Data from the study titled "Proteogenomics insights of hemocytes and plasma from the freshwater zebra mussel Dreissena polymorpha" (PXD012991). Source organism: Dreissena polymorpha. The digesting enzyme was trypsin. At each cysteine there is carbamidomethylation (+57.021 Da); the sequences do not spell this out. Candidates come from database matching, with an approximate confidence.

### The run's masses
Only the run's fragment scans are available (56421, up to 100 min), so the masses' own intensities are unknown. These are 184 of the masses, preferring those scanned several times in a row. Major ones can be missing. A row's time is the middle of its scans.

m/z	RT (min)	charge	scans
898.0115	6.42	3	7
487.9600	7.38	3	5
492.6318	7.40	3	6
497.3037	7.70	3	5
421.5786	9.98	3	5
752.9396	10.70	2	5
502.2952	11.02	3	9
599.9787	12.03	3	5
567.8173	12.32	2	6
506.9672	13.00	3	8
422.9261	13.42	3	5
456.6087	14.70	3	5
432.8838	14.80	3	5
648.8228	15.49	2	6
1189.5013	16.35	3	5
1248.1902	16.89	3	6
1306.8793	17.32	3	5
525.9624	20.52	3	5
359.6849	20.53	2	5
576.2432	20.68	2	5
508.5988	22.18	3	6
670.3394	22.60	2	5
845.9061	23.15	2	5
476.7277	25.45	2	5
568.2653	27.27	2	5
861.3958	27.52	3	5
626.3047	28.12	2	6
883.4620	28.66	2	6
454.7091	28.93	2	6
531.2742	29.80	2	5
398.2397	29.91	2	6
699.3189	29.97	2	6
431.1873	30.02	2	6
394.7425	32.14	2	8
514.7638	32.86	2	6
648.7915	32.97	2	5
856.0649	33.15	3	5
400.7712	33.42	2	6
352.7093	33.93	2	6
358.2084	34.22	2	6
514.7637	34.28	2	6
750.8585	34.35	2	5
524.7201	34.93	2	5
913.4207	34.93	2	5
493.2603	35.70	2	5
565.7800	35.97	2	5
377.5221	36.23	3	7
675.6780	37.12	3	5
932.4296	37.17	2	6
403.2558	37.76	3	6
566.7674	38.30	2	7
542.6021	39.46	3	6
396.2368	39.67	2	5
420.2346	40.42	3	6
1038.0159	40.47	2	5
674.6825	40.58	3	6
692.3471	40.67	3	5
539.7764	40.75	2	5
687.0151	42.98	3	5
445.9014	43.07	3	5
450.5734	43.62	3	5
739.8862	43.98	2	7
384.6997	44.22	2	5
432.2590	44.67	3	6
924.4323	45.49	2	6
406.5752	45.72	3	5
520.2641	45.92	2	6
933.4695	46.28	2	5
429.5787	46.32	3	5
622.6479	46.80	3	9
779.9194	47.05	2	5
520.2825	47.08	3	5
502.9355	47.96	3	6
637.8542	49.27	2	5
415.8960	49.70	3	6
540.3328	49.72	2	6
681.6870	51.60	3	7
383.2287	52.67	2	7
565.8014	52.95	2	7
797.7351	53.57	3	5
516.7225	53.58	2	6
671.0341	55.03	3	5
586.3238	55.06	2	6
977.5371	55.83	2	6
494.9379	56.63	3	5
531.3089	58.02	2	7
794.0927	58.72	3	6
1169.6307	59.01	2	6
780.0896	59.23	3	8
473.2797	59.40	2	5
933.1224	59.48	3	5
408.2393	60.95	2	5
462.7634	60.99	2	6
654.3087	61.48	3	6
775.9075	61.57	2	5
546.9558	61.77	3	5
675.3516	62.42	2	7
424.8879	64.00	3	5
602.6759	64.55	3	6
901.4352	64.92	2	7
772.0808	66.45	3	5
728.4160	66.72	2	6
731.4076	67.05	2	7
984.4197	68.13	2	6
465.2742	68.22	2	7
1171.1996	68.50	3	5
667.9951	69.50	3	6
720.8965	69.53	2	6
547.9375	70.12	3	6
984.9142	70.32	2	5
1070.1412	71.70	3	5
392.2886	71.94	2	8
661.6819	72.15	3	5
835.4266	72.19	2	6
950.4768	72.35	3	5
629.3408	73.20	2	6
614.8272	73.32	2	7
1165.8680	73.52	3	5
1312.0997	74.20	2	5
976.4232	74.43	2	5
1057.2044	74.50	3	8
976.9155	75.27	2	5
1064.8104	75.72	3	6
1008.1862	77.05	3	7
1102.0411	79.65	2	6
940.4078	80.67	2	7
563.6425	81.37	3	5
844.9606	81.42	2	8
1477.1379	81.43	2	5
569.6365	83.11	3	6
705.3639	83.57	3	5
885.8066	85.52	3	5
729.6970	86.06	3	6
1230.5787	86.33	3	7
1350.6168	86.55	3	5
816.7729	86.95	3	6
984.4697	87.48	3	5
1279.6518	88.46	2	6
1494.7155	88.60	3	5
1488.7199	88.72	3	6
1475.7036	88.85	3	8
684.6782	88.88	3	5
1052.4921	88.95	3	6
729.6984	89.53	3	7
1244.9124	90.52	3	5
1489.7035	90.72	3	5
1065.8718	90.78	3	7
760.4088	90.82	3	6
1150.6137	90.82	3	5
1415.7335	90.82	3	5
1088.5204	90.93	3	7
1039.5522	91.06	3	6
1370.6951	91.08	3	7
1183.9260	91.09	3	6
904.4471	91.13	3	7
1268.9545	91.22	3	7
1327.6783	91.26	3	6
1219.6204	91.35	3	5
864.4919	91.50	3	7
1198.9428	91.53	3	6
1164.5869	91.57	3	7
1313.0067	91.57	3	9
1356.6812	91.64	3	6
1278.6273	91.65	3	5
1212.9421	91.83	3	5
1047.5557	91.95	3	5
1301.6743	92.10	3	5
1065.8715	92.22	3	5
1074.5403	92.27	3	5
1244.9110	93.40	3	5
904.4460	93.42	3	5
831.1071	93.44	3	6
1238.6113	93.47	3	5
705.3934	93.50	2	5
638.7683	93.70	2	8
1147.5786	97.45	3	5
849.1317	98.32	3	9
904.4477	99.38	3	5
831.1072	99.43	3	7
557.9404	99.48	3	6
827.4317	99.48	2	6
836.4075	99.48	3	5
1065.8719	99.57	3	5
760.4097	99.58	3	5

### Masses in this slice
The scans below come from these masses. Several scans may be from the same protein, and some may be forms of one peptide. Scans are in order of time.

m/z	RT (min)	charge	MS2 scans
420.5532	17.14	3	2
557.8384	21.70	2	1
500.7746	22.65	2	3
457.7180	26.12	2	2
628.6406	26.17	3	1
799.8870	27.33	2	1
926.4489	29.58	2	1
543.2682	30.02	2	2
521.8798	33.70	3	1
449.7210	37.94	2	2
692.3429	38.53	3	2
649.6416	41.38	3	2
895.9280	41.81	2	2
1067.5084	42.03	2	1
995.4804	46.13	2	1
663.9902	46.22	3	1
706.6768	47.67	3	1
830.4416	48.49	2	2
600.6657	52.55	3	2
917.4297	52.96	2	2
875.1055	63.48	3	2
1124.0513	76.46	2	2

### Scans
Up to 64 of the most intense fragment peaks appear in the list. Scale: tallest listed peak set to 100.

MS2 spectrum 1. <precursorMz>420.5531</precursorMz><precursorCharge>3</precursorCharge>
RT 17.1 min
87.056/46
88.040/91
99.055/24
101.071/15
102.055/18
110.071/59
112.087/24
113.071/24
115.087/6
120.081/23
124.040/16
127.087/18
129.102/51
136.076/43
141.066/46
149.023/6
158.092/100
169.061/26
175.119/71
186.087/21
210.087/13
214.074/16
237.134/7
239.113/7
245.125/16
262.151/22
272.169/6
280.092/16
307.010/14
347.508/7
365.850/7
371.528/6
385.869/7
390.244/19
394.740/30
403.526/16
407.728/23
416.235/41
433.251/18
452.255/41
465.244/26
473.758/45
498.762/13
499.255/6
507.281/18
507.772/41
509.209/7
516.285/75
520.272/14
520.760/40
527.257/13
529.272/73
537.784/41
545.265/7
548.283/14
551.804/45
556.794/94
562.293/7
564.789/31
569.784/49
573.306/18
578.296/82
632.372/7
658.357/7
Best hit: NAQDRLEK(+43.01)SR
Chance of being right: 85%
Not ruled out: nothing close
From: Myosin motor domain-containing protein (DPMN_026642, A0A9D4RDQ0)
Fragment annotation: {"158.092": "a2", "88.040": "imm D", "529.272": "y8-NH3++", "175.119": "y1", "87.056": "a1", "473.758": "y7++", "537.784": "y8++", "564.789": "y9-NH3++", "465.244": "y7-NH3++", "169.061": "b2-NH3", "112.087": "imm R-NH3", "407.728": "y6-NH3++", "262.151": "y2", "186.087": "b2", "573.306": "y9++", "433.251": "y3", "102.055": "imm E", "245.125": "y2-NH3", "101.071": "imm Q", "545.265": "y4-NH3", "562.293": "y4", "658.357": "y5-NH3"}

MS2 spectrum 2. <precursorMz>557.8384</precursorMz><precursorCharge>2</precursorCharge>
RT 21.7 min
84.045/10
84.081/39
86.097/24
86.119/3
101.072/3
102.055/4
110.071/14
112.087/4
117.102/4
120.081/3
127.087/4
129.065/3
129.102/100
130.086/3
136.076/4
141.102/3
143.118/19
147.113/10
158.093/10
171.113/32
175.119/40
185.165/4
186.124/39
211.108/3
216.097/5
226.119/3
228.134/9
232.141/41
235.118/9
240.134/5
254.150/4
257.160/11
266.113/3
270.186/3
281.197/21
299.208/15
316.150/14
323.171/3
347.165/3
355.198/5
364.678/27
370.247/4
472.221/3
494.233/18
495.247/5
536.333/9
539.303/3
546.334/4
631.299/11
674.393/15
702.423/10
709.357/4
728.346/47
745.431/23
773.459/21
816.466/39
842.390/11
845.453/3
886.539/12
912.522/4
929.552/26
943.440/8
Best hit: GKLAAQSK(+43.01)LR
Chance of being right: 90%
Not ruled out: nothing close
From: Myosin motor domain-containing protein (DPMN_026642, A0A9D4RDQ0)
Fragment annotation: {"175.119": "y1", "816.466": "y7", "84.081": "imm K-NH3", "186.124": "b2", "929.552": "y8", "86.097": "imm L/I", "745.431": "y6", "281.197": "b3-H2O", "674.393": "y5", "299.208": "b3", "84.045": "imm Q-NH3", "158.093": "y1-NH3", "912.522": "y8-NH3", "546.334": "y4", "112.087": "imm R-NH3", "370.247": "b4", "101.072": "imm Q"}

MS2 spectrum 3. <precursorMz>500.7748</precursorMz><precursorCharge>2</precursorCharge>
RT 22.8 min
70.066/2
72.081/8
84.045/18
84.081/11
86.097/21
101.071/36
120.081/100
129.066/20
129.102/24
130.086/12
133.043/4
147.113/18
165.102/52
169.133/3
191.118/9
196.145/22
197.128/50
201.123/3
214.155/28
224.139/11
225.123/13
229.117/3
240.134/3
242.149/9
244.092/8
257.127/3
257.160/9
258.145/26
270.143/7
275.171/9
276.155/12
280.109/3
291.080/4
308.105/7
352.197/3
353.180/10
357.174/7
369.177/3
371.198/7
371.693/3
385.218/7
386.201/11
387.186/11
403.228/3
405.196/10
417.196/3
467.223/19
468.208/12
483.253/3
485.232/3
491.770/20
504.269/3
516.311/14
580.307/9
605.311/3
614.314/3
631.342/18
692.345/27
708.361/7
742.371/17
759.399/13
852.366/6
Best hit: QIQDLQQK
Chance of being right: 99%
Not ruled out: nothing close
From: Myosin motor domain-containing protein (DPMN_026642, A0A9D4RDQ0)
Fragment annotation: {"101.071": "a1", "214.155": "a2", "258.145": "y2-NH3", "129.102": "y1-H2O", "86.097": "imm L/I", "491.770": "prec-H2O++", "467.223": "b4-H2O", "84.045": "imm Q-NH3", "631.342": "y5", "147.113": "y1", "742.371": "y6-NH3", "516.311": "y4", "759.399": "y6", "225.123": "b2-NH3", "468.208": "b4-NH3", "130.086": "y1-NH3", "84.081": "imm K-NH3", "224.139": "b2-H2O", "386.201": "y3-NH3", "353.180": "b3-NH3", "242.149": "b2", "275.171": "y2", "580.307": "b5-H2O", "257.160": "y2-H2O", "244.092": "int(QD)", "708.361": "b6-H2O", "357.174": "int(IQD)", "371.198": "y6-H2O++", "385.218": "y3-H2O", "229.117": "int(DL)", "352.197": "b3-H2O", "614.314": "y5-NH3", "201.123": "int(DL-CO)", "371.693": "y6-NH3++", "485.232": "b4", "403.228": "y3"}

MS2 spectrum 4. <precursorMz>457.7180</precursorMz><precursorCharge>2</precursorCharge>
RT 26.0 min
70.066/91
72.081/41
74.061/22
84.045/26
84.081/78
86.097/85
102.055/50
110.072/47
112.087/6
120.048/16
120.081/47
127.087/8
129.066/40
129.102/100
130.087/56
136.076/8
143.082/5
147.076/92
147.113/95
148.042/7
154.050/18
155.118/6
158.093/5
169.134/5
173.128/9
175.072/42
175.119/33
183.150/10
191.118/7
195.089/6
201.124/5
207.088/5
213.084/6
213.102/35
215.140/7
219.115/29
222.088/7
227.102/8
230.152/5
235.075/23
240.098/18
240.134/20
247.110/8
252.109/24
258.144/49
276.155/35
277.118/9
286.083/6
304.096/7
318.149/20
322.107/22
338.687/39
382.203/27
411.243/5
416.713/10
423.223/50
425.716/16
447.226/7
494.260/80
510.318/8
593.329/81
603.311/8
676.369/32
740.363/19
Best hit: SSM(+15.99)VAFEK
Chance of being right: 99%
Not ruled out: nothing close
From: Myosin motor domain-containing protein (DPMN_026642, A0A9D4RDQ0)
Fragment annotation: {"129.102": "y1-H2O", "147.113": "y1", "147.076": "a2", "593.329": "y5", "494.260": "y4", "84.081": "imm K-NH3", "130.087": "y1-NH3", "423.223": "y3", "102.055": "imm E", "258.144": "y2-H2O", "120.081": "imm F", "175.072": "b2", "72.081": "imm V", "276.155": "y2", "676.369": "y6-CH4SO", "219.115": "int(M(+15.99)V-CO)", "84.045": "imm E-H2O", "235.075": "int(SM(+15.99))", "322.107": "b3", "318.149": "int(M(+15.99)VA)", "740.363": "y6", "425.716": "prec-CH4SO++", "277.118": "int(FE)", "247.110": "int(M(+15.99)V)", "304.096": "b3-H2O", "447.226": "int(VAFE)"}

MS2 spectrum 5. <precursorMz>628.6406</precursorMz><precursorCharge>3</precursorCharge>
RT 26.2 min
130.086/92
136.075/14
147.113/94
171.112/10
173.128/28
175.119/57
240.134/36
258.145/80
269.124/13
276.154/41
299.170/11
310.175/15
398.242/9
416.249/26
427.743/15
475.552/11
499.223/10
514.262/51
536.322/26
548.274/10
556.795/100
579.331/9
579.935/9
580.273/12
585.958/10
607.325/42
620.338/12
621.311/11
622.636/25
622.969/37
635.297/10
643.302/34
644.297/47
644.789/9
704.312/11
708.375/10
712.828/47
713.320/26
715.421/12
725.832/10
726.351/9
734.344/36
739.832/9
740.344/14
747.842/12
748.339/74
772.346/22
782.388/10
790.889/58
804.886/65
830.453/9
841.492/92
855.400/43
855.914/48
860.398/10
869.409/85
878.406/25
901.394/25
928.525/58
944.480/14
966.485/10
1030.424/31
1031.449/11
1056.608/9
Best hit: ERLDEEEETRHALEK
Chance of being right: 99%
Not ruled out: nothing close
From: Myosin motor domain-containing protein (DPMN_026642, A0A9D4RDQ0)
Fragment annotation: {"556.795": "y9++", "147.113": "y1", "130.086": "y1-NH3", "869.409": "b14++", "258.145": "y2-H2O", "748.339": "b12++", "804.886": "b13++", "790.889": "y13-H2O++", "514.262": "b4", "712.828": "b11++", "644.297": "b10++", "276.154": "y2", "622.969": "prec-NH3+++", "734.344": "y12-H2O++", "643.302": "b5", "1030.424": "b8", "622.636": "prec-H2O+++", "901.394": "b7", "772.346": "b6", "427.743": "y7++", "269.124": "b2-NH3", "621.311": "y10++", "299.170": "y5++", "704.312": "b11-NH3++", "548.274": "y9-NH3++", "635.297": "b10-H2O++", "966.485": "y8-NH3", "860.398": "b14-H2O++", "739.832": "b12-NH3++", "579.331": "y5-H2O"}

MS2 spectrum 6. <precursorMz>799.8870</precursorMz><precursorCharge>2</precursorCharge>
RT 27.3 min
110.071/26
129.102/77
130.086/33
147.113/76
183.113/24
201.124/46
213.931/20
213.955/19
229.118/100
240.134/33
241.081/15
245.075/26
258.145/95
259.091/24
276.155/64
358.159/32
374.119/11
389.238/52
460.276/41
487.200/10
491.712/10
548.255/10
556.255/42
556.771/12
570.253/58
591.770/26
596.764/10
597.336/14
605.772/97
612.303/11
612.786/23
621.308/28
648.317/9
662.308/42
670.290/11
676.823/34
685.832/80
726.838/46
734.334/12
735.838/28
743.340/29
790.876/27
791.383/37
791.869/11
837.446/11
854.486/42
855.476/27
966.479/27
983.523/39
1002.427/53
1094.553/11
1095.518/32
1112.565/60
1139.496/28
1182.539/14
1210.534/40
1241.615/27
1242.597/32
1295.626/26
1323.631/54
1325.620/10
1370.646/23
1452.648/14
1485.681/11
Relative to scan 5, this peptide measures about 285.14 Da lighter. Recurring here: scan 5's y1, y2 and y10++. Moved by the same mass, divided by the ion's charge: that scan's b4 to 229.118 (b2 here), b5 to 358.159 (b3 here), b6 to 487.200 (b4 here), b11++ to 570.253 (b9++ here), b12++ to 605.772 (b10++ here).
Best hit: LDEEEETRHALEK
Chance of being right: 98%
Not ruled out: nothing close
From: Myosin motor domain-containing protein (DPMN_026642, A0A9D4RDQ0)
Fragment annotation: {"229.118": "b2", "605.772": "b10++", "258.145": "y2-H2O", "685.832": "y11++", "129.102": "y1-H2O", "147.113": "y1", "276.155": "y2", "1112.565": "y9", "570.253": "b9++", "1323.631": "b11", "1002.427": "b8", "389.238": "y3", "726.838": "b12++", "201.124": "a2", "854.486": "y7", "662.308": "b11++", "460.276": "y4", "1210.534": "b10", "983.523": "y8", "791.383": "prec-NH3++", "676.823": "y11-H2O++", "130.086": "y1-NH3", "358.159": "b3", "743.340": "y12++", "1139.496": "b9", "621.308": "y10++", "790.876": "prec-H2O++", "1241.615": "y10", "1295.626": "a11", "110.071": "imm H", "245.075": "int(DE)", "259.091": "int(EE)", "1370.646": "y11", "612.786": "y10-NH3++", "241.081": "int(EE-H2O)", "1182.539": "a10", "1452.648": "b12", "597.336": "y5", "734.334": "y12-H2O++", "612.303": "y10-H2O++", "374.119": "int(DEE)", "1094.553": "y9-H2O", "1485.681": "y12", "837.446": "y7-NH3", "487.200": "b4", "596.764": "b10-H2O++"}

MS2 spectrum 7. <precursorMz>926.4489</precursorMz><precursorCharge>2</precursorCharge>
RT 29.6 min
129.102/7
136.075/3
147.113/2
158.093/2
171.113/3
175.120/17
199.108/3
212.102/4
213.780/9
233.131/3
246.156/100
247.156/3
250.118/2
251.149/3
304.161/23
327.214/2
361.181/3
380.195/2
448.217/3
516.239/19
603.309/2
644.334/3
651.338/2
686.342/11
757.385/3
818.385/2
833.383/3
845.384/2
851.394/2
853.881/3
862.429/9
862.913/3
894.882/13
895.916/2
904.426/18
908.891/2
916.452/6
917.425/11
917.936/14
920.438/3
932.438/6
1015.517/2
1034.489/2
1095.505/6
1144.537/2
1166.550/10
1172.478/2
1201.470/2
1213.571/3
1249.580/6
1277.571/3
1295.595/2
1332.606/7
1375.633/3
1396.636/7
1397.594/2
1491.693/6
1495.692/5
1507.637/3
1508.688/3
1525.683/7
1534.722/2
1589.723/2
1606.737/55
Best hit: VARETEAYNSQIEDAR
Chance of being right: 99%
Not ruled out: nothing close
From: Myosin motor domain-containing protein (DPMN_026642, A0A9D4RDQ0)
Fragment annotation: {"246.156": "y2", "1606.737": "b14", "175.120": "y1", "917.936": "prec-NH3++", "686.342": "b6", "917.425": "prec-H2O++", "1166.550": "y10", "1525.683": "y13", "1396.636": "y12", "1249.580": "b11", "1095.505": "y9", "932.438": "y8", "1491.693": "b13", "757.385": "b7", "361.181": "y3", "920.438": "b8", "1277.571": "y11-H2O", "1507.637": "y13-H2O", "171.113": "b2", "136.075": "imm Y", "327.214": "b3", "1034.489": "b9", "158.093": "y1-NH3", "1589.723": "b14-NH3", "603.309": "y5", "818.385": "y7", "1295.595": "y11"}
Looks chimeric with: M(+15.99)LDAEDM(+15.99)VNSAKPDER/2 at m/z 926.91, with y2 304.161, y4 516.239, y5 644.334, y8 916.452, y9 1015.517

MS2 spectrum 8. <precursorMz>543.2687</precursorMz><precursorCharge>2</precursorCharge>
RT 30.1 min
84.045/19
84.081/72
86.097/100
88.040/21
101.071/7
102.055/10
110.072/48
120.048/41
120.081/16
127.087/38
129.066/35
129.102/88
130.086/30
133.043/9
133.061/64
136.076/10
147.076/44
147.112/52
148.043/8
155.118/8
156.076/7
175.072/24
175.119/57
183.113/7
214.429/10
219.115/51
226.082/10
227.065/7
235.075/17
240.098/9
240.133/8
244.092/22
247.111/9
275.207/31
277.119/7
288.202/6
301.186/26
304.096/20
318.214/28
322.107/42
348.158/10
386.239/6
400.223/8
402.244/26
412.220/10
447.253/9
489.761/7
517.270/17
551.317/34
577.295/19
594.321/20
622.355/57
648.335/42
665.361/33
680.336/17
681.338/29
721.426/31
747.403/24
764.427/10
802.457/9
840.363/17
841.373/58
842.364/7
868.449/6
Compared with scan 4, the neutral mass is about 171.10 Da heavier. Recurring here: that scan's b2, b3 and y1. Moved by the same mass: scan 4's y2 to 447.253 (y3 here), y3 to 594.321 (y4 here), y4 to 665.361 (y5 here), y5 to 764.427 (y6 here).
Best hit: SSM(+15.99)VAFEK(+43.01)K
Chance of being right: 90%
Not ruled out: nothing close
From: Myosin motor domain-containing protein (DPMN_026642, A0A9D4RDQ0)
Fragment annotation: {"129.102": "y1-H2O", "84.081": "imm K-NH3", "147.112": "y1", "147.076": "a2", "648.335": "y5-NH3", "322.107": "b3", "665.361": "y5", "130.086": "y1-NH3", "318.214": "y2", "301.186": "y2-NH3", "175.072": "b2", "747.403": "y6-NH3", "594.321": "y4", "304.096": "b3-H2O", "577.295": "y4-NH3", "84.045": "imm E-H2O", "120.081": "imm F", "764.427": "y6", "102.055": "imm E", "447.253": "y3"}

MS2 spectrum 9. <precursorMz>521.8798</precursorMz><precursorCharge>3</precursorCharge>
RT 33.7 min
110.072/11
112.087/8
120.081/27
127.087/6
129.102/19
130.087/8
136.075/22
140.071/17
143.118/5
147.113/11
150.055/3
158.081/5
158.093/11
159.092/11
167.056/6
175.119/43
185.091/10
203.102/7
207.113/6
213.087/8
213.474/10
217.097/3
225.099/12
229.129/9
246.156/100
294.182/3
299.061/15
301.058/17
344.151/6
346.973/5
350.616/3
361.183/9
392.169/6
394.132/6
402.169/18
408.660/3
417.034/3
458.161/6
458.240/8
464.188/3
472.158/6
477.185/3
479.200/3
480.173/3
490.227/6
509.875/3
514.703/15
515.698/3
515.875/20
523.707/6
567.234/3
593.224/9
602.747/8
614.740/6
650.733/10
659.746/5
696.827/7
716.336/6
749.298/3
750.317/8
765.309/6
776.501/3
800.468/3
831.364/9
Best hit: ETEAYNSQIEDAR and a calcium ion in place of two protons (+37.947 Da), position not fixed by the fragments
Chance of being right: 40%
Not ruled out: nothing close
From: Myosin motor domain-containing protein (DPMN_026642, A0A9D4RDQ0), if the peptide is right
Fragment annotation: {"246.156": "y2", "175.119": "y1", "136.075": "imm Y", "515.875": "prec-H2O+++", "402.169": "y10+++", "158.093": "y1-NH3", "229.129": "y2-NH3", "361.183": "y3", "213.087": "b2-H2O", "602.747": "y10++", "112.087": "imm R-NH3", "203.102": "a2", "477.185": "y8-NH3++", "567.234": "y9++"}

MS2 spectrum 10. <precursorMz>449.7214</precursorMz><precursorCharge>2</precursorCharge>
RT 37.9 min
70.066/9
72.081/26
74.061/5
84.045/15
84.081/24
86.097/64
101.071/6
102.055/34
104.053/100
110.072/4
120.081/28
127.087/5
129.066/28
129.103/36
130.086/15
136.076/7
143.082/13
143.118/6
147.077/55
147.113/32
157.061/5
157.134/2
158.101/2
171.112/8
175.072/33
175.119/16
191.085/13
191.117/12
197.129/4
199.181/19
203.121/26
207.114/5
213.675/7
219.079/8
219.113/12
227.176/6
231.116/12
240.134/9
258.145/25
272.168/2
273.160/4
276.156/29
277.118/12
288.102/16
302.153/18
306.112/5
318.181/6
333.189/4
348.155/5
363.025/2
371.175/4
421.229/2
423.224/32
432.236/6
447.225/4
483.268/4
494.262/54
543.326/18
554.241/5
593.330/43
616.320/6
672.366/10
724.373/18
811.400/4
Against scan 4, the neutral mass is about 15.99 Da lighter. Recurring here: that scan's b2, y1, y2, y3, y4 and y5. Shifted by that mass: that scan's b3 to 306.112, y6 to 724.373.
Best hit: SSMVAFEK
Chance of being right: 99%
Not ruled out: nothing close
From: Myosin motor domain-containing protein (DPMN_026642, A0A9D4RDQ0)
Fragment annotation: {"104.053": "imm M", "147.077": "a2", "494.262": "y4", "593.330": "y5", "129.103": "y1-H2O", "102.055": "imm E", "175.072": "b2", "423.224": "y3", "147.113": "y1", "276.156": "y2", "120.081": "imm F", "72.081": "imm V", "203.121": "int(MV-CO)", "258.145": "y2-H2O", "84.081": "imm K-NH3", "302.153": "int(MVA)", "724.373": "y6", "288.102": "b3-H2O", "84.045": "imm E-H2O", "130.086": "y1-NH3", "191.085": "int(SM-CO)", "231.116": "int(MV)", "219.113": "int(AF)", "277.118": "int(FE)", "191.117": "int(AF-CO)", "171.112": "int(VA)", "219.079": "int(SM)", "143.118": "int(VA-CO)", "318.181": "int(VAF)", "157.061": "b2-H2O", "348.155": "int(AFE)", "306.112": "b3", "811.400": "y7", "447.225": "int(VAFE)"}

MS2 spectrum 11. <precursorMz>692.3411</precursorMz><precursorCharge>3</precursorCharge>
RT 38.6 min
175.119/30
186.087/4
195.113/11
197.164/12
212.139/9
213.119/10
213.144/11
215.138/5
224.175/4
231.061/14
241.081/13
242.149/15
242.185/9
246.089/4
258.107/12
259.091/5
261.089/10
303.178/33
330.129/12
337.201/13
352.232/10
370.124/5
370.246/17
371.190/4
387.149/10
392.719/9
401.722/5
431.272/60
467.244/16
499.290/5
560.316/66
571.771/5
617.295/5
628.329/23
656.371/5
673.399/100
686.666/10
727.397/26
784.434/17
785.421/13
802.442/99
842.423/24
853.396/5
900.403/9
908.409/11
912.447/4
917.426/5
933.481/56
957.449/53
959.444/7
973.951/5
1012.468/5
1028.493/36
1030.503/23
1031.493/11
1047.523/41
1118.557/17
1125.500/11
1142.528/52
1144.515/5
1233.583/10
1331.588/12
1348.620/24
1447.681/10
Best hit: KLQEEVDDANMELEKQR
Chance of being right: 99%
Not ruled out: nothing close
From: Myosin motor domain-containing protein (DPMN_026642, A0A9D4RDQ0)
Fragment annotation: {"673.399": "y5", "802.442": "y6", "560.316": "y4", "431.272": "y3", "933.481": "y7", "957.449": "b8", "1142.528": "b10", "1047.523": "y8", "1028.493": "b9", "303.178": "y2", "175.119": "y1", "727.397": "b6", "842.423": "b7", "1348.620": "y11", "628.329": "b5", "1030.503": "y8-NH3", "370.246": "b3", "784.434": "y6-H2O", "1118.557": "y9", "467.244": "y7++", "242.149": "int(LQ)", "231.061": "int(DD)", "337.201": "y5++", "785.421": "y6-NH3", "241.081": "int(EE-H2O)", "1331.588": "y11-NH3", "330.129": "int(VDD)", "258.107": "int(QE)", "1125.500": "b10-NH3", "908.409": "y15-H2O++", "1447.681": "y12", "352.232": "b3-H2O", "387.149": "int(QEE)", "1233.583": "y10", "686.666": "prec-NH3+++", "261.089": "int(ME)", "392.719": "y6-H2O++", "242.185": "b2", "656.371": "y5-NH3", "917.426": "y15++", "259.091": "int(EE)", "401.722": "y6++", "853.396": "y14++", "617.295": "y10++", "499.290": "b4", "571.771": "b10++", "973.951": "y16++", "224.175": "b2-H2O", "186.087": "int(AN)", "371.190": "int(LQE)", "246.089": "int(NM)"}

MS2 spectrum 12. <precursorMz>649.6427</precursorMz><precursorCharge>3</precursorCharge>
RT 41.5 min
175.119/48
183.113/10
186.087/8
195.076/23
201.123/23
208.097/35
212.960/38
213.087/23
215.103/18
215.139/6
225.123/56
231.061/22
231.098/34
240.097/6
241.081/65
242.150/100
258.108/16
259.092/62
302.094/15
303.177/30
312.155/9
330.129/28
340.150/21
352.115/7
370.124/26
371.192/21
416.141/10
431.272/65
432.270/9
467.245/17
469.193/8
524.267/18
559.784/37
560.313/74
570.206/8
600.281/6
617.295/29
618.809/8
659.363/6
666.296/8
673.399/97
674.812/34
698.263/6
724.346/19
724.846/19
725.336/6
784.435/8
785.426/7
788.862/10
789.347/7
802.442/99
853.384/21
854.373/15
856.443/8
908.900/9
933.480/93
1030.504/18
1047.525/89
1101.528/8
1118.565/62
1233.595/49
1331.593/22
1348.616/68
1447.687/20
Against scan 11, the neutral mass is about 128.10 Da lighter. The peaks in common include scan 11's y7++, y8, y9, y10, y10++, y11, y12 and y14++. Moved by the same mass: that scan's b3 to 242.150 (b2 here), b4 to 371.192 (b3 here).
Best hit: LQEEVDDANMELEKQR
Chance of being right: 99%
Not ruled out: nothing close
From: Myosin motor domain-containing protein (DPMN_026642, A0A9D4RDQ0)
Fragment annotation: {"242.150": "b2", "802.442": "y6", "673.399": "y5", "933.480": "y7", "1047.525": "y8", "560.313": "y4", "1348.616": "y11", "431.272": "y3", "241.081": "int(EE-H2O)", "1118.565": "y9", "259.092": "int(EE)", "225.123": "b2-NH3", "1233.595": "y10", "175.119": "y1", "559.784": "y9++", "674.812": "y11++", "231.098": "int(EE-CO)", "303.177": "y2", "617.295": "y10++", "330.129": "int(VDD)", "231.061": "int(DD)", "1331.593": "y11-NH3", "371.192": "b3", "853.384": "y14++", "1447.687": "y12", "724.846": "y12++ isotope", "724.346": "y12++", "215.103": "int(VD)", "1030.504": "y8-NH3", "524.267": "y8++", "467.245": "y7++", "258.108": "int(QE)", "788.862": "y13++", "416.141": "int(DDAN)", "908.900": "y15-NH3++", "186.087": "int(AN)", "784.435": "y6-H2O", "666.296": "y11-NH3++", "1101.528": "y9-NH3", "240.097": "int(QE-H2O)"}

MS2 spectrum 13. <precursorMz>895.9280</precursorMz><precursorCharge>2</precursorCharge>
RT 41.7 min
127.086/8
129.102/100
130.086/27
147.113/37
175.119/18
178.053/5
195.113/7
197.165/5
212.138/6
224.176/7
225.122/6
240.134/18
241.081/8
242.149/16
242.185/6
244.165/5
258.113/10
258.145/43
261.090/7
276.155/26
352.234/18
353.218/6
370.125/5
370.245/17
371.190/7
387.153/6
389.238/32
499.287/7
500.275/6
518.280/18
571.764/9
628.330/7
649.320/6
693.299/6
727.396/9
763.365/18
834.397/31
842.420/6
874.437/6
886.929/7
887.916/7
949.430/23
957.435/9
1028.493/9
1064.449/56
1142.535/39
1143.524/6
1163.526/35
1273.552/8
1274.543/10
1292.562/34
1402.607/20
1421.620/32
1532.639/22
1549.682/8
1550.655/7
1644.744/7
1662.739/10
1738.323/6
Relative to scan 11, this peptide measures about 284.16 Da lighter. Recurring here: scan 11's b4, b5, b6, b7, b8, b9, b10 and b10++. Moved by the same mass: scan 11's y3 to 147.113 (y1 here), y4 to 276.155 (y2 here), y5 to 389.238 (y3 here), y6 to 518.280 (y4 here), y7 to 649.320 (y5 here).
Best hit: KLQEEVDDANMELEK
Chance of being right: 99%
Not ruled out: nothing close
From: Myosin motor domain-containing protein (DPMN_026642, A0A9D4RDQ0)
Fragment annotation: {"129.102": "y1-H2O", "1064.449": "y9", "258.145": "y2-H2O", "1142.535": "b10", "147.113": "y1", "1163.526": "y10", "1292.562": "y11", "1421.620": "y12", "389.238": "y3", "834.397": "y7", "130.086": "y1-NH3", "276.155": "y2", "949.430": "y8", "1532.639": "y13-NH3", "1402.607": "b12", "763.365": "y6", "518.280": "y4", "352.234": "b3-H2O", "370.245": "b3", "242.149": "int(LQ)", "1274.543": "y11-H2O", "1662.739": "y14", "1028.493": "b9", "571.764": "b10++", "727.396": "b6", "957.435": "b8", "1549.682": "y13", "1273.552": "b11", "628.330": "b5", "499.287": "b4", "886.929": "prec-H2O++", "371.190": "int(LQE)", "261.090": "int(ME)", "1644.744": "b14", "224.176": "b2-H2O", "387.153": "int(QEE)", "842.420": "b7", "242.185": "b2", "500.275": "y4-H2O", "353.218": "b3-NH3", "649.320": "y5", "693.299": "b12-NH3++"}

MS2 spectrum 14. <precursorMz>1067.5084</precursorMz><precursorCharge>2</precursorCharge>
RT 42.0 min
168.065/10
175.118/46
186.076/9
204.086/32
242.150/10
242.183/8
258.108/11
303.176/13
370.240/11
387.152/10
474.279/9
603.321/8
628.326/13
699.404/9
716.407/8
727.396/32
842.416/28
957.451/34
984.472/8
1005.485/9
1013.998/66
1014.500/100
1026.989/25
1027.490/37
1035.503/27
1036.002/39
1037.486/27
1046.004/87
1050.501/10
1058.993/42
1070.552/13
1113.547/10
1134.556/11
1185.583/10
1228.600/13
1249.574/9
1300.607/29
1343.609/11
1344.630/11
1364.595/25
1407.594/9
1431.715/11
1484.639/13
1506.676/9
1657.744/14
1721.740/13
Against scan 11, the neutral mass is about 59.00 Da heavier. Recurring here: that scan's b2, b3, b5, b6, b7, b8, y1 and y2. Shifted by that mass: that scan's y11 to 1407.594, y12 to 1506.676.
Best hit: KLQEEVDDANM(+15.99)ELEK(+43.01)QR
Chance of being right: 90%
Not ruled out: nothing close
From: Myosin motor domain-containing protein (DPMN_026642, A0A9D4RDQ0)
Fragment annotation: {"175.118": "y1", "1058.993": "prec-NH3++", "1036.002": "prec-CH4SO++ isotope", "957.451": "b8", "727.396": "b6", "842.416": "b7", "1035.503": "prec-CH4SO++", "303.176": "y2", "628.326": "b5", "370.240": "b3", "1343.609": "y11-CH4SO", "387.152": "int(QEE)", "1407.594": "y11", "1506.676": "y12", "474.279": "y3", "699.404": "a6", "716.407": "y5", "603.321": "y4", "242.183": "b2"}

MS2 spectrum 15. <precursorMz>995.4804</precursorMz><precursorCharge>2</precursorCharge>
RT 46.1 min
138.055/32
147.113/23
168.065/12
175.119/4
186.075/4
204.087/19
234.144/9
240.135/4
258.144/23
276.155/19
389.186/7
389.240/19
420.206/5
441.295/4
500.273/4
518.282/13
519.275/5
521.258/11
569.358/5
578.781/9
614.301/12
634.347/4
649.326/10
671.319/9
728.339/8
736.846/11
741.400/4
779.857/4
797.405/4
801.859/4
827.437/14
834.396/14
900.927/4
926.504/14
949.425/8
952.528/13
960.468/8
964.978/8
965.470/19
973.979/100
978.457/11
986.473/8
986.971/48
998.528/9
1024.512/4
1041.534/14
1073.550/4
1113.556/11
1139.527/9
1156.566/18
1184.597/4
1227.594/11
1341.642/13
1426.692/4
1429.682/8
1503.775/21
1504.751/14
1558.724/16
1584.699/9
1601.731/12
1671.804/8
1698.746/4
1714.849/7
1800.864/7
Against scan 13, this peptide measures about 199.10 Da heavier. Shared peaks include scan 13's y1, y2, y3, y4, y5, y7 and y8. Moved by the same mass: scan 13's b2 to 441.295 (b3 here), b3 to 569.358 (b4 here), b5 to 827.437 (b6 here), b6 to 926.504 (b7 here), b7 to 1041.534 (b8 here).
Best hit: RK(+43.01)LQEEVDDANMELEK
Chance of being right: 90%
Not ruled out: nothing close
From: Myosin motor domain-containing protein (DPMN_026642, A0A9D4RDQ0)
Fragment annotation: {"986.971": "prec-NH3++", "258.144": "y2-H2O", "147.113": "y1", "389.240": "y3", "276.155": "y2", "1156.566": "b9", "834.396": "y7", "1041.534": "b8", "827.437": "b6", "926.504": "b7", "1341.642": "b11", "518.282": "y4", "614.301": "b10++", "1601.731": "b13", "736.846": "b12++", "1227.594": "b10", "649.326": "y5", "671.319": "b11++", "578.781": "b9++", "1139.527": "b9-NH3", "1584.699": "b13-NH3", "949.425": "y8", "986.473": "prec-H2O++", "728.339": "b12-NH3++", "569.358": "b4", "441.295": "b3", "1024.512": "b8-NH3", "500.273": "y4-H2O"}

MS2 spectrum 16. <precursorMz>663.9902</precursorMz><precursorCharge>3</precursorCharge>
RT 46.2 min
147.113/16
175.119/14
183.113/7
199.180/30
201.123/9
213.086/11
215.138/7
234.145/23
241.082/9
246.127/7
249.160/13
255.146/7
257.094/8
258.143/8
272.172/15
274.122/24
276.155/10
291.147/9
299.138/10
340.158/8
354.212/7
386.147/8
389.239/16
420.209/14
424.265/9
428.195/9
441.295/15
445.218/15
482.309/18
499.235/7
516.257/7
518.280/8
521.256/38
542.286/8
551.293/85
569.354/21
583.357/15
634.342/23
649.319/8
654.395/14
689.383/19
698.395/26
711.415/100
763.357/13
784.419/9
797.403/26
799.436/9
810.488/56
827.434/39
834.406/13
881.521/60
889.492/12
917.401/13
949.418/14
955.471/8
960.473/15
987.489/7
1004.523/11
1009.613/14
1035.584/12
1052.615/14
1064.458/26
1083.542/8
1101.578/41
Same neutral mass as scan 15, in a different charge state and at about the same time. Shared peaks include scan 15's b6, y1, y2, y3, y4, y5, y7 and y8.
Best hit: RK(+43.01)LQEEVDDANMELEK
Chance of being right: 85%
Not ruled out: nothing close
From: Myosin motor domain-containing protein (DPMN_026642, A0A9D4RDQ0)
Fragment annotation: {"827.434": "b6", "698.395": "b5", "1064.458": "y9", "569.354": "b4", "147.113": "y1", "389.239": "y3", "441.295": "b3", "949.418": "y8", "763.357": "y6", "834.406": "y7", "276.155": "y2", "424.265": "b3-NH3", "649.319": "y5", "518.280": "y4", "258.143": "y2-H2O"}

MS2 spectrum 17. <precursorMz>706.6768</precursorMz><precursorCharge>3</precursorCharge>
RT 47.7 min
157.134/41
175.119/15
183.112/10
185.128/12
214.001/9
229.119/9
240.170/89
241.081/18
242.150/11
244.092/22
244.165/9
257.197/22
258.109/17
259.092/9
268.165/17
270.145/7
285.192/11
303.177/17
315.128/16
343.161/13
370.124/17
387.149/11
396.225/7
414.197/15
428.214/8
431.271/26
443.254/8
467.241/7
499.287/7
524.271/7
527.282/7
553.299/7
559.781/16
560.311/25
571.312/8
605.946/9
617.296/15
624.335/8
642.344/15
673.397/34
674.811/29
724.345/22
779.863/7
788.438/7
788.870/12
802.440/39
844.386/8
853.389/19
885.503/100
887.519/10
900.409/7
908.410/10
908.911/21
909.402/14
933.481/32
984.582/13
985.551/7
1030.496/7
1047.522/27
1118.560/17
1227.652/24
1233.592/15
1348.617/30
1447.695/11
Compared with scan 11, the neutral mass is about 43.01 Da heavier. Shared peaks include that scan's y7++, y8, y9, y10, y10++, y11, y12 and y14++. Moved by the same mass: scan 11's b2 to 285.192.
Best hit: K(+43.01)LQEEVDDANMELEKQR
Chance of being right: 70%
Not ruled out: (+43.01)-KLQEEVDDANMELEKQR (prob. 20%)
Localization is not certain.
From: Myosin motor domain-containing protein (DPMN_026642, A0A9D4RDQ0)
Fragment annotation, assuming the first: {"802.440": "y6", "673.397": "y5", "933.481": "y7", "1348.617": "y11", "674.811": "y11++", "1047.522": "y8", "431.271": "y3", "560.311": "y4", "257.197": "a2", "724.345": "y12++", "908.911": "y15-NH3++", "853.389": "y14++", "241.081": "int(EE-H2O)", "303.177": "y2", "268.165": "b2-NH3", "1118.560": "y9", "258.109": "int(QE)", "559.781": "y9++", "175.119": "y1", "617.296": "y10++", "1233.592": "y10", "788.870": "y13++", "242.150": "int(LQ)", "387.149": "int(QEE)", "1447.695": "y12", "285.192": "b2", "908.410": "b15++", "229.119": "int(EV)", "259.092": "int(EE)", "844.386": "b14++", "396.225": "b3-NH3", "1030.496": "y8-NH3", "467.241": "y7++", "779.863": "b13++", "524.271": "y8++", "499.287": "int(LEKQ)"}

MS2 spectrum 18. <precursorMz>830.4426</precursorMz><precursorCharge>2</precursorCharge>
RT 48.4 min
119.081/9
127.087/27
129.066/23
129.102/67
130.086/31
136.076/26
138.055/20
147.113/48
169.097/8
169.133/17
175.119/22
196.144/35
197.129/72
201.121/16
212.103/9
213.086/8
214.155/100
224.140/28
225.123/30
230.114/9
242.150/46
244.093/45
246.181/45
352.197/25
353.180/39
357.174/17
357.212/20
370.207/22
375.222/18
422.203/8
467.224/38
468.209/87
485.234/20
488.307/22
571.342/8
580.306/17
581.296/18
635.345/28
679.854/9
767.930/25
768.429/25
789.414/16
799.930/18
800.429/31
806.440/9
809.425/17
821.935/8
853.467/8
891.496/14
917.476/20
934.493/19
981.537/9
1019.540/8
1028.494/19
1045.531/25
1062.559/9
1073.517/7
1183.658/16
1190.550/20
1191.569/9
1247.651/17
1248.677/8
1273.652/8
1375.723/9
Against scan 3, the neutral mass is about 659.34 Da heavier. Recurring here: that scan's b2, b4 and y1. Moved by the same mass: scan 3's y2 to 934.493 (y7 here), y3 to 1062.559 (y8 here).
Best hit: QIQDLQQK(+43.01)M(+15.99)IEVK
Chance of being right: 90%
Not ruled out: nothing close
From: Myosin motor domain-containing protein (DPMN_026642, A0A9D4RDQ0)
Fragment annotation: {"214.155": "a2", "468.209": "b4-NH3", "129.102": "y1-H2O", "147.113": "y1", "242.150": "b2", "244.093": "int(QD)", "246.181": "y2", "353.180": "b3-NH3", "467.224": "b4-H2O", "130.086": "y1-NH3", "225.123": "b2-NH3", "224.140": "b2-H2O", "635.345": "y5", "352.197": "b3-H2O", "1045.531": "y8-NH3", "370.207": "b3", "488.307": "y4", "917.476": "y7-NH3", "485.234": "b4", "357.212": "y3-H2O", "934.493": "y7", "581.296": "b5-NH3", "375.222": "y3", "357.174": "int(IQD)", "580.306": "b5-H2O", "789.414": "y6-NH3", "1062.559": "y8", "806.440": "y6", "1273.652": "y10-NH3", "821.935": "prec-NH3++", "571.342": "y5-CH4SO"}

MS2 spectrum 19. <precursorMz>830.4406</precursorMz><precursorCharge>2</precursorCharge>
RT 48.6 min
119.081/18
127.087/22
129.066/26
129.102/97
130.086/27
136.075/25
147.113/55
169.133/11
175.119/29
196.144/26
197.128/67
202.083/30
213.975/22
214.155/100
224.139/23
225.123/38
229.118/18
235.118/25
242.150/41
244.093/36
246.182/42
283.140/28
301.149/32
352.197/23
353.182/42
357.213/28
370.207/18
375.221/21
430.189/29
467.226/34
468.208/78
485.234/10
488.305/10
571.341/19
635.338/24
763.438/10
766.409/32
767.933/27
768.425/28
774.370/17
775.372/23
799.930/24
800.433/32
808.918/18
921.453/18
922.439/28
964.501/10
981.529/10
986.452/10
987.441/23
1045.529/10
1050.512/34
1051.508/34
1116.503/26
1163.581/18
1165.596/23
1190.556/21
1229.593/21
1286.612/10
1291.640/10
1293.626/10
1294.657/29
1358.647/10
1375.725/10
Same precursor as scan 18 and at about the same time. Shared peaks include scan 18's b2, b3, b4, y1, y2, y3, y4 and y5.
Best hit: QIQDLQQK(+43.01)M(+15.99)IEVK
Chance of being right: 50%
Not ruled out: nothing close
From: Myosin motor domain-containing protein (DPMN_026642, A0A9D4RDQ0), if the peptide is right
Fragment annotation: {"214.155": "a2", "129.102": "y1-H2O", "468.208": "b4-NH3", "147.113": "y1", "246.182": "y2", "353.182": "b3-NH3", "242.150": "b2", "225.123": "b2-NH3", "467.226": "b4-H2O", "766.409": "y12++", "357.213": "y3-H2O", "130.086": "y1-NH3", "635.338": "y5", "352.197": "b3-H2O", "224.139": "b2-H2O", "375.221": "y3", "571.341": "y5-CH4SO", "370.207": "b3", "485.234": "b4", "1045.529": "y8-NH3", "488.305": "y4"}

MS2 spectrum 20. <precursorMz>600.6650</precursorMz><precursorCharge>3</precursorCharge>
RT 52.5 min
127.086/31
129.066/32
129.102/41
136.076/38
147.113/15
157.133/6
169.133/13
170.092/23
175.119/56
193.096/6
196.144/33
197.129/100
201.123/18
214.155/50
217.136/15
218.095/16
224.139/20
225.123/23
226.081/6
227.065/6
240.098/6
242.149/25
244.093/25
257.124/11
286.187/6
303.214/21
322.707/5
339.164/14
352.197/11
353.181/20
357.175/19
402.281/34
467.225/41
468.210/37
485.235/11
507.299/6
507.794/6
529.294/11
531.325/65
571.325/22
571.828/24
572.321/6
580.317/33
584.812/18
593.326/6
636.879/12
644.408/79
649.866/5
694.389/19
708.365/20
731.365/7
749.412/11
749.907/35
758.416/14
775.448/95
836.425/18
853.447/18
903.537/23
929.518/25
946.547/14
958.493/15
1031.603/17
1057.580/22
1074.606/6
Compared with scan 18, this peptide measures about 140.10 Da heavier. Recurring here: scan 18's b2 and b4. Moved by the same mass: scan 18's y5 to 775.448 (y6 here), y6 to 946.547 (y7 here), y7 to 1074.606 (y8 here).
Best hit: QIQDLQQK(+43.01)MIEVKR
Chance of being right: 90%
Not ruled out: nothing close
From: Myosin motor domain-containing protein (DPMN_026642, A0A9D4RDQ0)
Fragment annotation: {"775.448": "y6", "644.408": "y5", "531.325": "y4", "175.119": "y1", "214.155": "a2", "467.225": "b4-H2O", "468.210": "b4-NH3", "402.281": "y3", "244.093": "int(QD)", "242.149": "b2", "929.518": "y7-NH3", "225.123": "b2-NH3", "1057.580": "y8-NH3", "303.214": "y2", "708.365": "b6-H2O", "224.139": "b2-H2O", "353.181": "b3-NH3", "357.175": "int(IQD)", "836.425": "b7-H2O", "758.416": "y6-NH3", "946.547": "y7", "485.235": "b4", "352.197": "b3-H2O", "529.294": "y8-NH3++", "257.124": "int(QQ)", "1074.606": "y8", "286.187": "y2-NH3", "593.326": "y9-NH3++", "322.707": "y5++", "649.866": "y10-NH3++"}

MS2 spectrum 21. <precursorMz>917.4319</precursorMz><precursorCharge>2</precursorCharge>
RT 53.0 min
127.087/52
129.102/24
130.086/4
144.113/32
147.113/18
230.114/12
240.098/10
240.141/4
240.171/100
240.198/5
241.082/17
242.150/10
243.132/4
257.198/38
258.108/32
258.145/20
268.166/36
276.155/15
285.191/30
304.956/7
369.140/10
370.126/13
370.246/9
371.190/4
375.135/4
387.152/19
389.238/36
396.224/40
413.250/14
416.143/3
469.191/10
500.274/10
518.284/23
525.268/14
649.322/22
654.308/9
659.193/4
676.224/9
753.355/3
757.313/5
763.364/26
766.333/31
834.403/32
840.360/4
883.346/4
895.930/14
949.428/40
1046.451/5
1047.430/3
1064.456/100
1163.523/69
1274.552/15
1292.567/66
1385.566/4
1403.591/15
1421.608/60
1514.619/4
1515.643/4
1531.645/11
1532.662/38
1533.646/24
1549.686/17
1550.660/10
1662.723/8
Relative to scan 13, the neutral mass is about 43.01 Da heavier. Shared peaks include scan 13's y5, y6, y7, y8, y9, y10, y11 and y12. Moved by the same mass: scan 13's b2 to 285.191, b3 to 413.250.
Best hit: K(+43.01)LQEEVDDANMELEK
Chance of being right: 90%
Not ruled out: nothing close
From: Myosin motor domain-containing protein (DPMN_026642, A0A9D4RDQ0)
Fragment annotation: {"1064.456": "y9", "1163.523": "y10", "1292.567": "y11", "1421.608": "y12", "396.224": "b3-NH3", "949.428": "y8", "257.198": "a2", "268.166": "b2-NH3", "389.238": "y3", "144.113": "a1", "258.108": "int(QE)", "834.403": "y7", "766.333": "y13-H2O++", "285.191": "b2", "763.364": "y6", "129.102": "y1-H2O", "518.284": "y4", "649.322": "y5", "258.145": "y2-H2O", "387.152": "int(QEE)", "147.113": "y1", "1403.591": "y12-H2O", "276.155": "y2", "1274.552": "y11-H2O", "525.268": "b4-NH3", "413.250": "b3", "230.114": "int(QE-CO)", "1531.645": "y13-H2O", "242.150": "int(LQ)", "500.274": "y4-H2O", "369.140": "int(QEE-H2O)", "240.098": "int(QE-H2O)", "654.308": "b5-NH3", "1046.451": "y9-H2O", "130.086": "y1-NH3", "243.132": "int(EL)", "375.135": "int(NME)", "371.190": "int(LQE)", "1047.430": "y9-NH3", "416.143": "int(DDAN)"}

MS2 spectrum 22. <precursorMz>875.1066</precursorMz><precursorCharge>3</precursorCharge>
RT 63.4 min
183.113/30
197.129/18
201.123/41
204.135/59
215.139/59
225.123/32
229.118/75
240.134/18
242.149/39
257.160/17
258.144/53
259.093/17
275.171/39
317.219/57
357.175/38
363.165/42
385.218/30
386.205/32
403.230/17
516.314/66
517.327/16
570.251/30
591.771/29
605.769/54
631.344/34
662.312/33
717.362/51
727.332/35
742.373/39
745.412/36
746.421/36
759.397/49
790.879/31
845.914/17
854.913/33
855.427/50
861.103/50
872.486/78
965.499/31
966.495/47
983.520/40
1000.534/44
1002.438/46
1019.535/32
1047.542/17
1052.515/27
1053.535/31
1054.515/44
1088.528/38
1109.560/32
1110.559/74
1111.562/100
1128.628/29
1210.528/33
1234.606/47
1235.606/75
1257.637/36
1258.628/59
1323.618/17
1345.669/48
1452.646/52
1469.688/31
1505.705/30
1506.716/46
Compared with scan 6, the neutral mass is about 1024.54 Da heavier. The peaks in common include scan 6's b2, b8, b9++, b10, b10++, b11, b11++ and b12.
Best hit: LDEEEETRHALEK(+43.01)QIQDLQQK
Chance of being right: 85%
Not ruled out: nothing close
From: Myosin motor domain-containing protein (DPMN_026642, A0A9D4RDQ0)
Fragment annotation: {"872.486": "y7", "229.118": "b2", "516.314": "y4", "605.769": "b10++", "258.144": "y2-NH3", "1452.646": "b12", "759.397": "y6", "1002.438": "b8", "1000.534": "y8", "201.123": "a2", "983.520": "y8-NH3", "742.373": "y6-NH3", "275.171": "y2", "357.175": "int(IQD)", "631.344": "y5", "662.312": "b11++", "1210.528": "b10", "386.205": "y3-NH3", "385.218": "y3-H2O", "570.251": "b9++", "403.230": "y3", "1323.618": "b11", "257.160": "y2-H2O"}

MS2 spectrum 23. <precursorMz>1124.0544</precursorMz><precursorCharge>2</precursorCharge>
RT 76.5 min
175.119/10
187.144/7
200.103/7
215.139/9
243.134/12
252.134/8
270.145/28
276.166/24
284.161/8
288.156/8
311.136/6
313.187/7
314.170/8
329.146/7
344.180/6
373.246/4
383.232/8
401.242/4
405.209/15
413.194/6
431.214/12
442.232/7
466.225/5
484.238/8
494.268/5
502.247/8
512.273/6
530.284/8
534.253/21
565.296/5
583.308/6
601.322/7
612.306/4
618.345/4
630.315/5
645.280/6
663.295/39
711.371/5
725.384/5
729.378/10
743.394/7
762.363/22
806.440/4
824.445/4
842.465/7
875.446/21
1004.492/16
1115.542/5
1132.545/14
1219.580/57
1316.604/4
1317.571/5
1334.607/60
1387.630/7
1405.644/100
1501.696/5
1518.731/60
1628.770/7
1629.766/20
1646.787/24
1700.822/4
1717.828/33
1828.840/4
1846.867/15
Best hit: VSTLEAQLADSQELVEEETR
Chance of being right: 99%
Not ruled out: nothing close
From: Myosin motor domain-containing protein (DPMN_026642, A0A9D4RDQ0)
Fragment annotation: {"1405.644": "y12", "1334.607": "y11", "1518.731": "y13", "1219.580": "y10", "663.295": "y5", "1717.828": "y15", "270.145": "b3-H2O", "1646.787": "y14", "276.166": "y2", "762.363": "y6", "875.446": "y7", "534.253": "y4", "1629.766": "y14-NH3", "1004.492": "y8", "405.209": "y3", "1846.867": "y16", "1132.545": "y9", "243.134": "int(LE)", "431.214": "int(STLE)", "175.119": "y1", "729.378": "b7", "215.139": "int(TL)", "288.156": "b3", "383.232": "b4-H2O", "314.170": "int(LEA)", "530.284": "b5", "601.322": "b6", "1387.630": "y12-H2O", "1628.770": "y14-H2O", "187.144": "int(TL-CO)", "842.465": "b8", "200.103": "int(AQ)", "313.187": "int(AQL)", "442.232": "int(LEAQ)", "329.146": "int(EAQ)", "583.308": "b6-H2O", "512.273": "b5-H2O", "311.136": "int(EAQ-H2O)", "344.180": "int(TLE)", "645.280": "y5-H2O", "711.371": "b7-H2O", "1317.571": "y11-NH3", "1501.696": "y13-NH3", "401.242": "b4", "373.246": "a4", "1316.604": "y11-H2O", "824.445": "b8-H2O"}

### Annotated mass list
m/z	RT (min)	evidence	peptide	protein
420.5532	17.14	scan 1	NAQDRLEK(+43.01)SR	Myosin motor domain-containing protein (A0A9D4RDQ0)
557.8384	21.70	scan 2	GKLAAQSK(+43.01)LR	Myosin motor domain-containing protein (A0A9D4RDQ0)
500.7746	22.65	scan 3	QIQDLQQK	Myosin motor domain-containing protein (A0A9D4RDQ0)
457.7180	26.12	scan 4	SSM(+15.99)VAFEK	Myosin motor domain-containing protein (A0A9D4RDQ0)
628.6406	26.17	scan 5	ERLDEEEETRHALEK	Myosin motor domain-containing protein (A0A9D4RDQ0)
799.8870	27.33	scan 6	LDEEEETRHALEK	Myosin motor domain-containing protein (A0A9D4RDQ0)
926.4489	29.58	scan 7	VARETEAYNSQIEDAR	Myosin motor domain-containing protein (A0A9D4RDQ0)
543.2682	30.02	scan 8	SSM(+15.99)VAFEK(+43.01)K	Myosin motor domain-containing protein (A0A9D4RDQ0)
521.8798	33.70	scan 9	ETEAYNSQIEDAR and a calcium ion in place of two protons (+37.947 Da), position not fixed by the fragments (only a guess)	Myosin motor domain-containing protein (A0A9D4RDQ0), if the peptide is right
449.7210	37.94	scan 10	SSMVAFEK	Myosin motor domain-containing protein (A0A9D4RDQ0)
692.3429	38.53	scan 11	KLQEEVDDANMELEKQR	Myosin motor domain-containing protein (A0A9D4RDQ0)
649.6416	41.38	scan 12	LQEEVDDANMELEKQR	Myosin motor domain-containing protein (A0A9D4RDQ0)
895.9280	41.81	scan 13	KLQEEVDDANMELEK	Myosin motor domain-containing protein (A0A9D4RDQ0)
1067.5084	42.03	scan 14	KLQEEVDDANM(+15.99)ELEK(+43.01)QR	Myosin motor domain-containing protein (A0A9D4RDQ0)
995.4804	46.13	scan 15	RK(+43.01)LQEEVDDANMELEK	Myosin motor domain-containing protein (A0A9D4RDQ0)
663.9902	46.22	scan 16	RK(+43.01)LQEEVDDANMELEK	Myosin motor domain-containing protein (A0A9D4RDQ0)
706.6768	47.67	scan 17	K(+43.01)LQEEVDDANMELEKQR (site uncertain)	Myosin motor domain-containing protein (A0A9D4RDQ0)
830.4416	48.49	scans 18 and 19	QIQDLQQK(+43.01)M(+15.99)IEVK	Myosin motor domain-containing protein (A0A9D4RDQ0)
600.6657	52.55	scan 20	QIQDLQQK(+43.01)MIEVKR	Myosin motor domain-containing protein (A0A9D4RDQ0)
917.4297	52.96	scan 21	K(+43.01)LQEEVDDANMELEK	Myosin motor domain-containing protein (A0A9D4RDQ0)
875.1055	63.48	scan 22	LDEEEETRHALEK(+43.01)QIQDLQQK	Myosin motor domain-containing protein (A0A9D4RDQ0)
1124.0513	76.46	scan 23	VSTLEAQLADSQELVEEETR	Myosin motor domain-containing protein (A0A9D4RDQ0)

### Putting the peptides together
- Scans 1, 2, 3, 4, 5, 6, 7, 8, 10, 11, 12, 13, 14, 15, 16, 17, 18, 20, 21, 22 and 23: 16 peptides of Myosin motor domain-containing protein (DPMN_026642, A0A9D4RDQ0). These scans cover residues 1203-1232, 1243-1271 and 1290-1342 of its 1856 residues. Scans 9 and 19 may belong here too.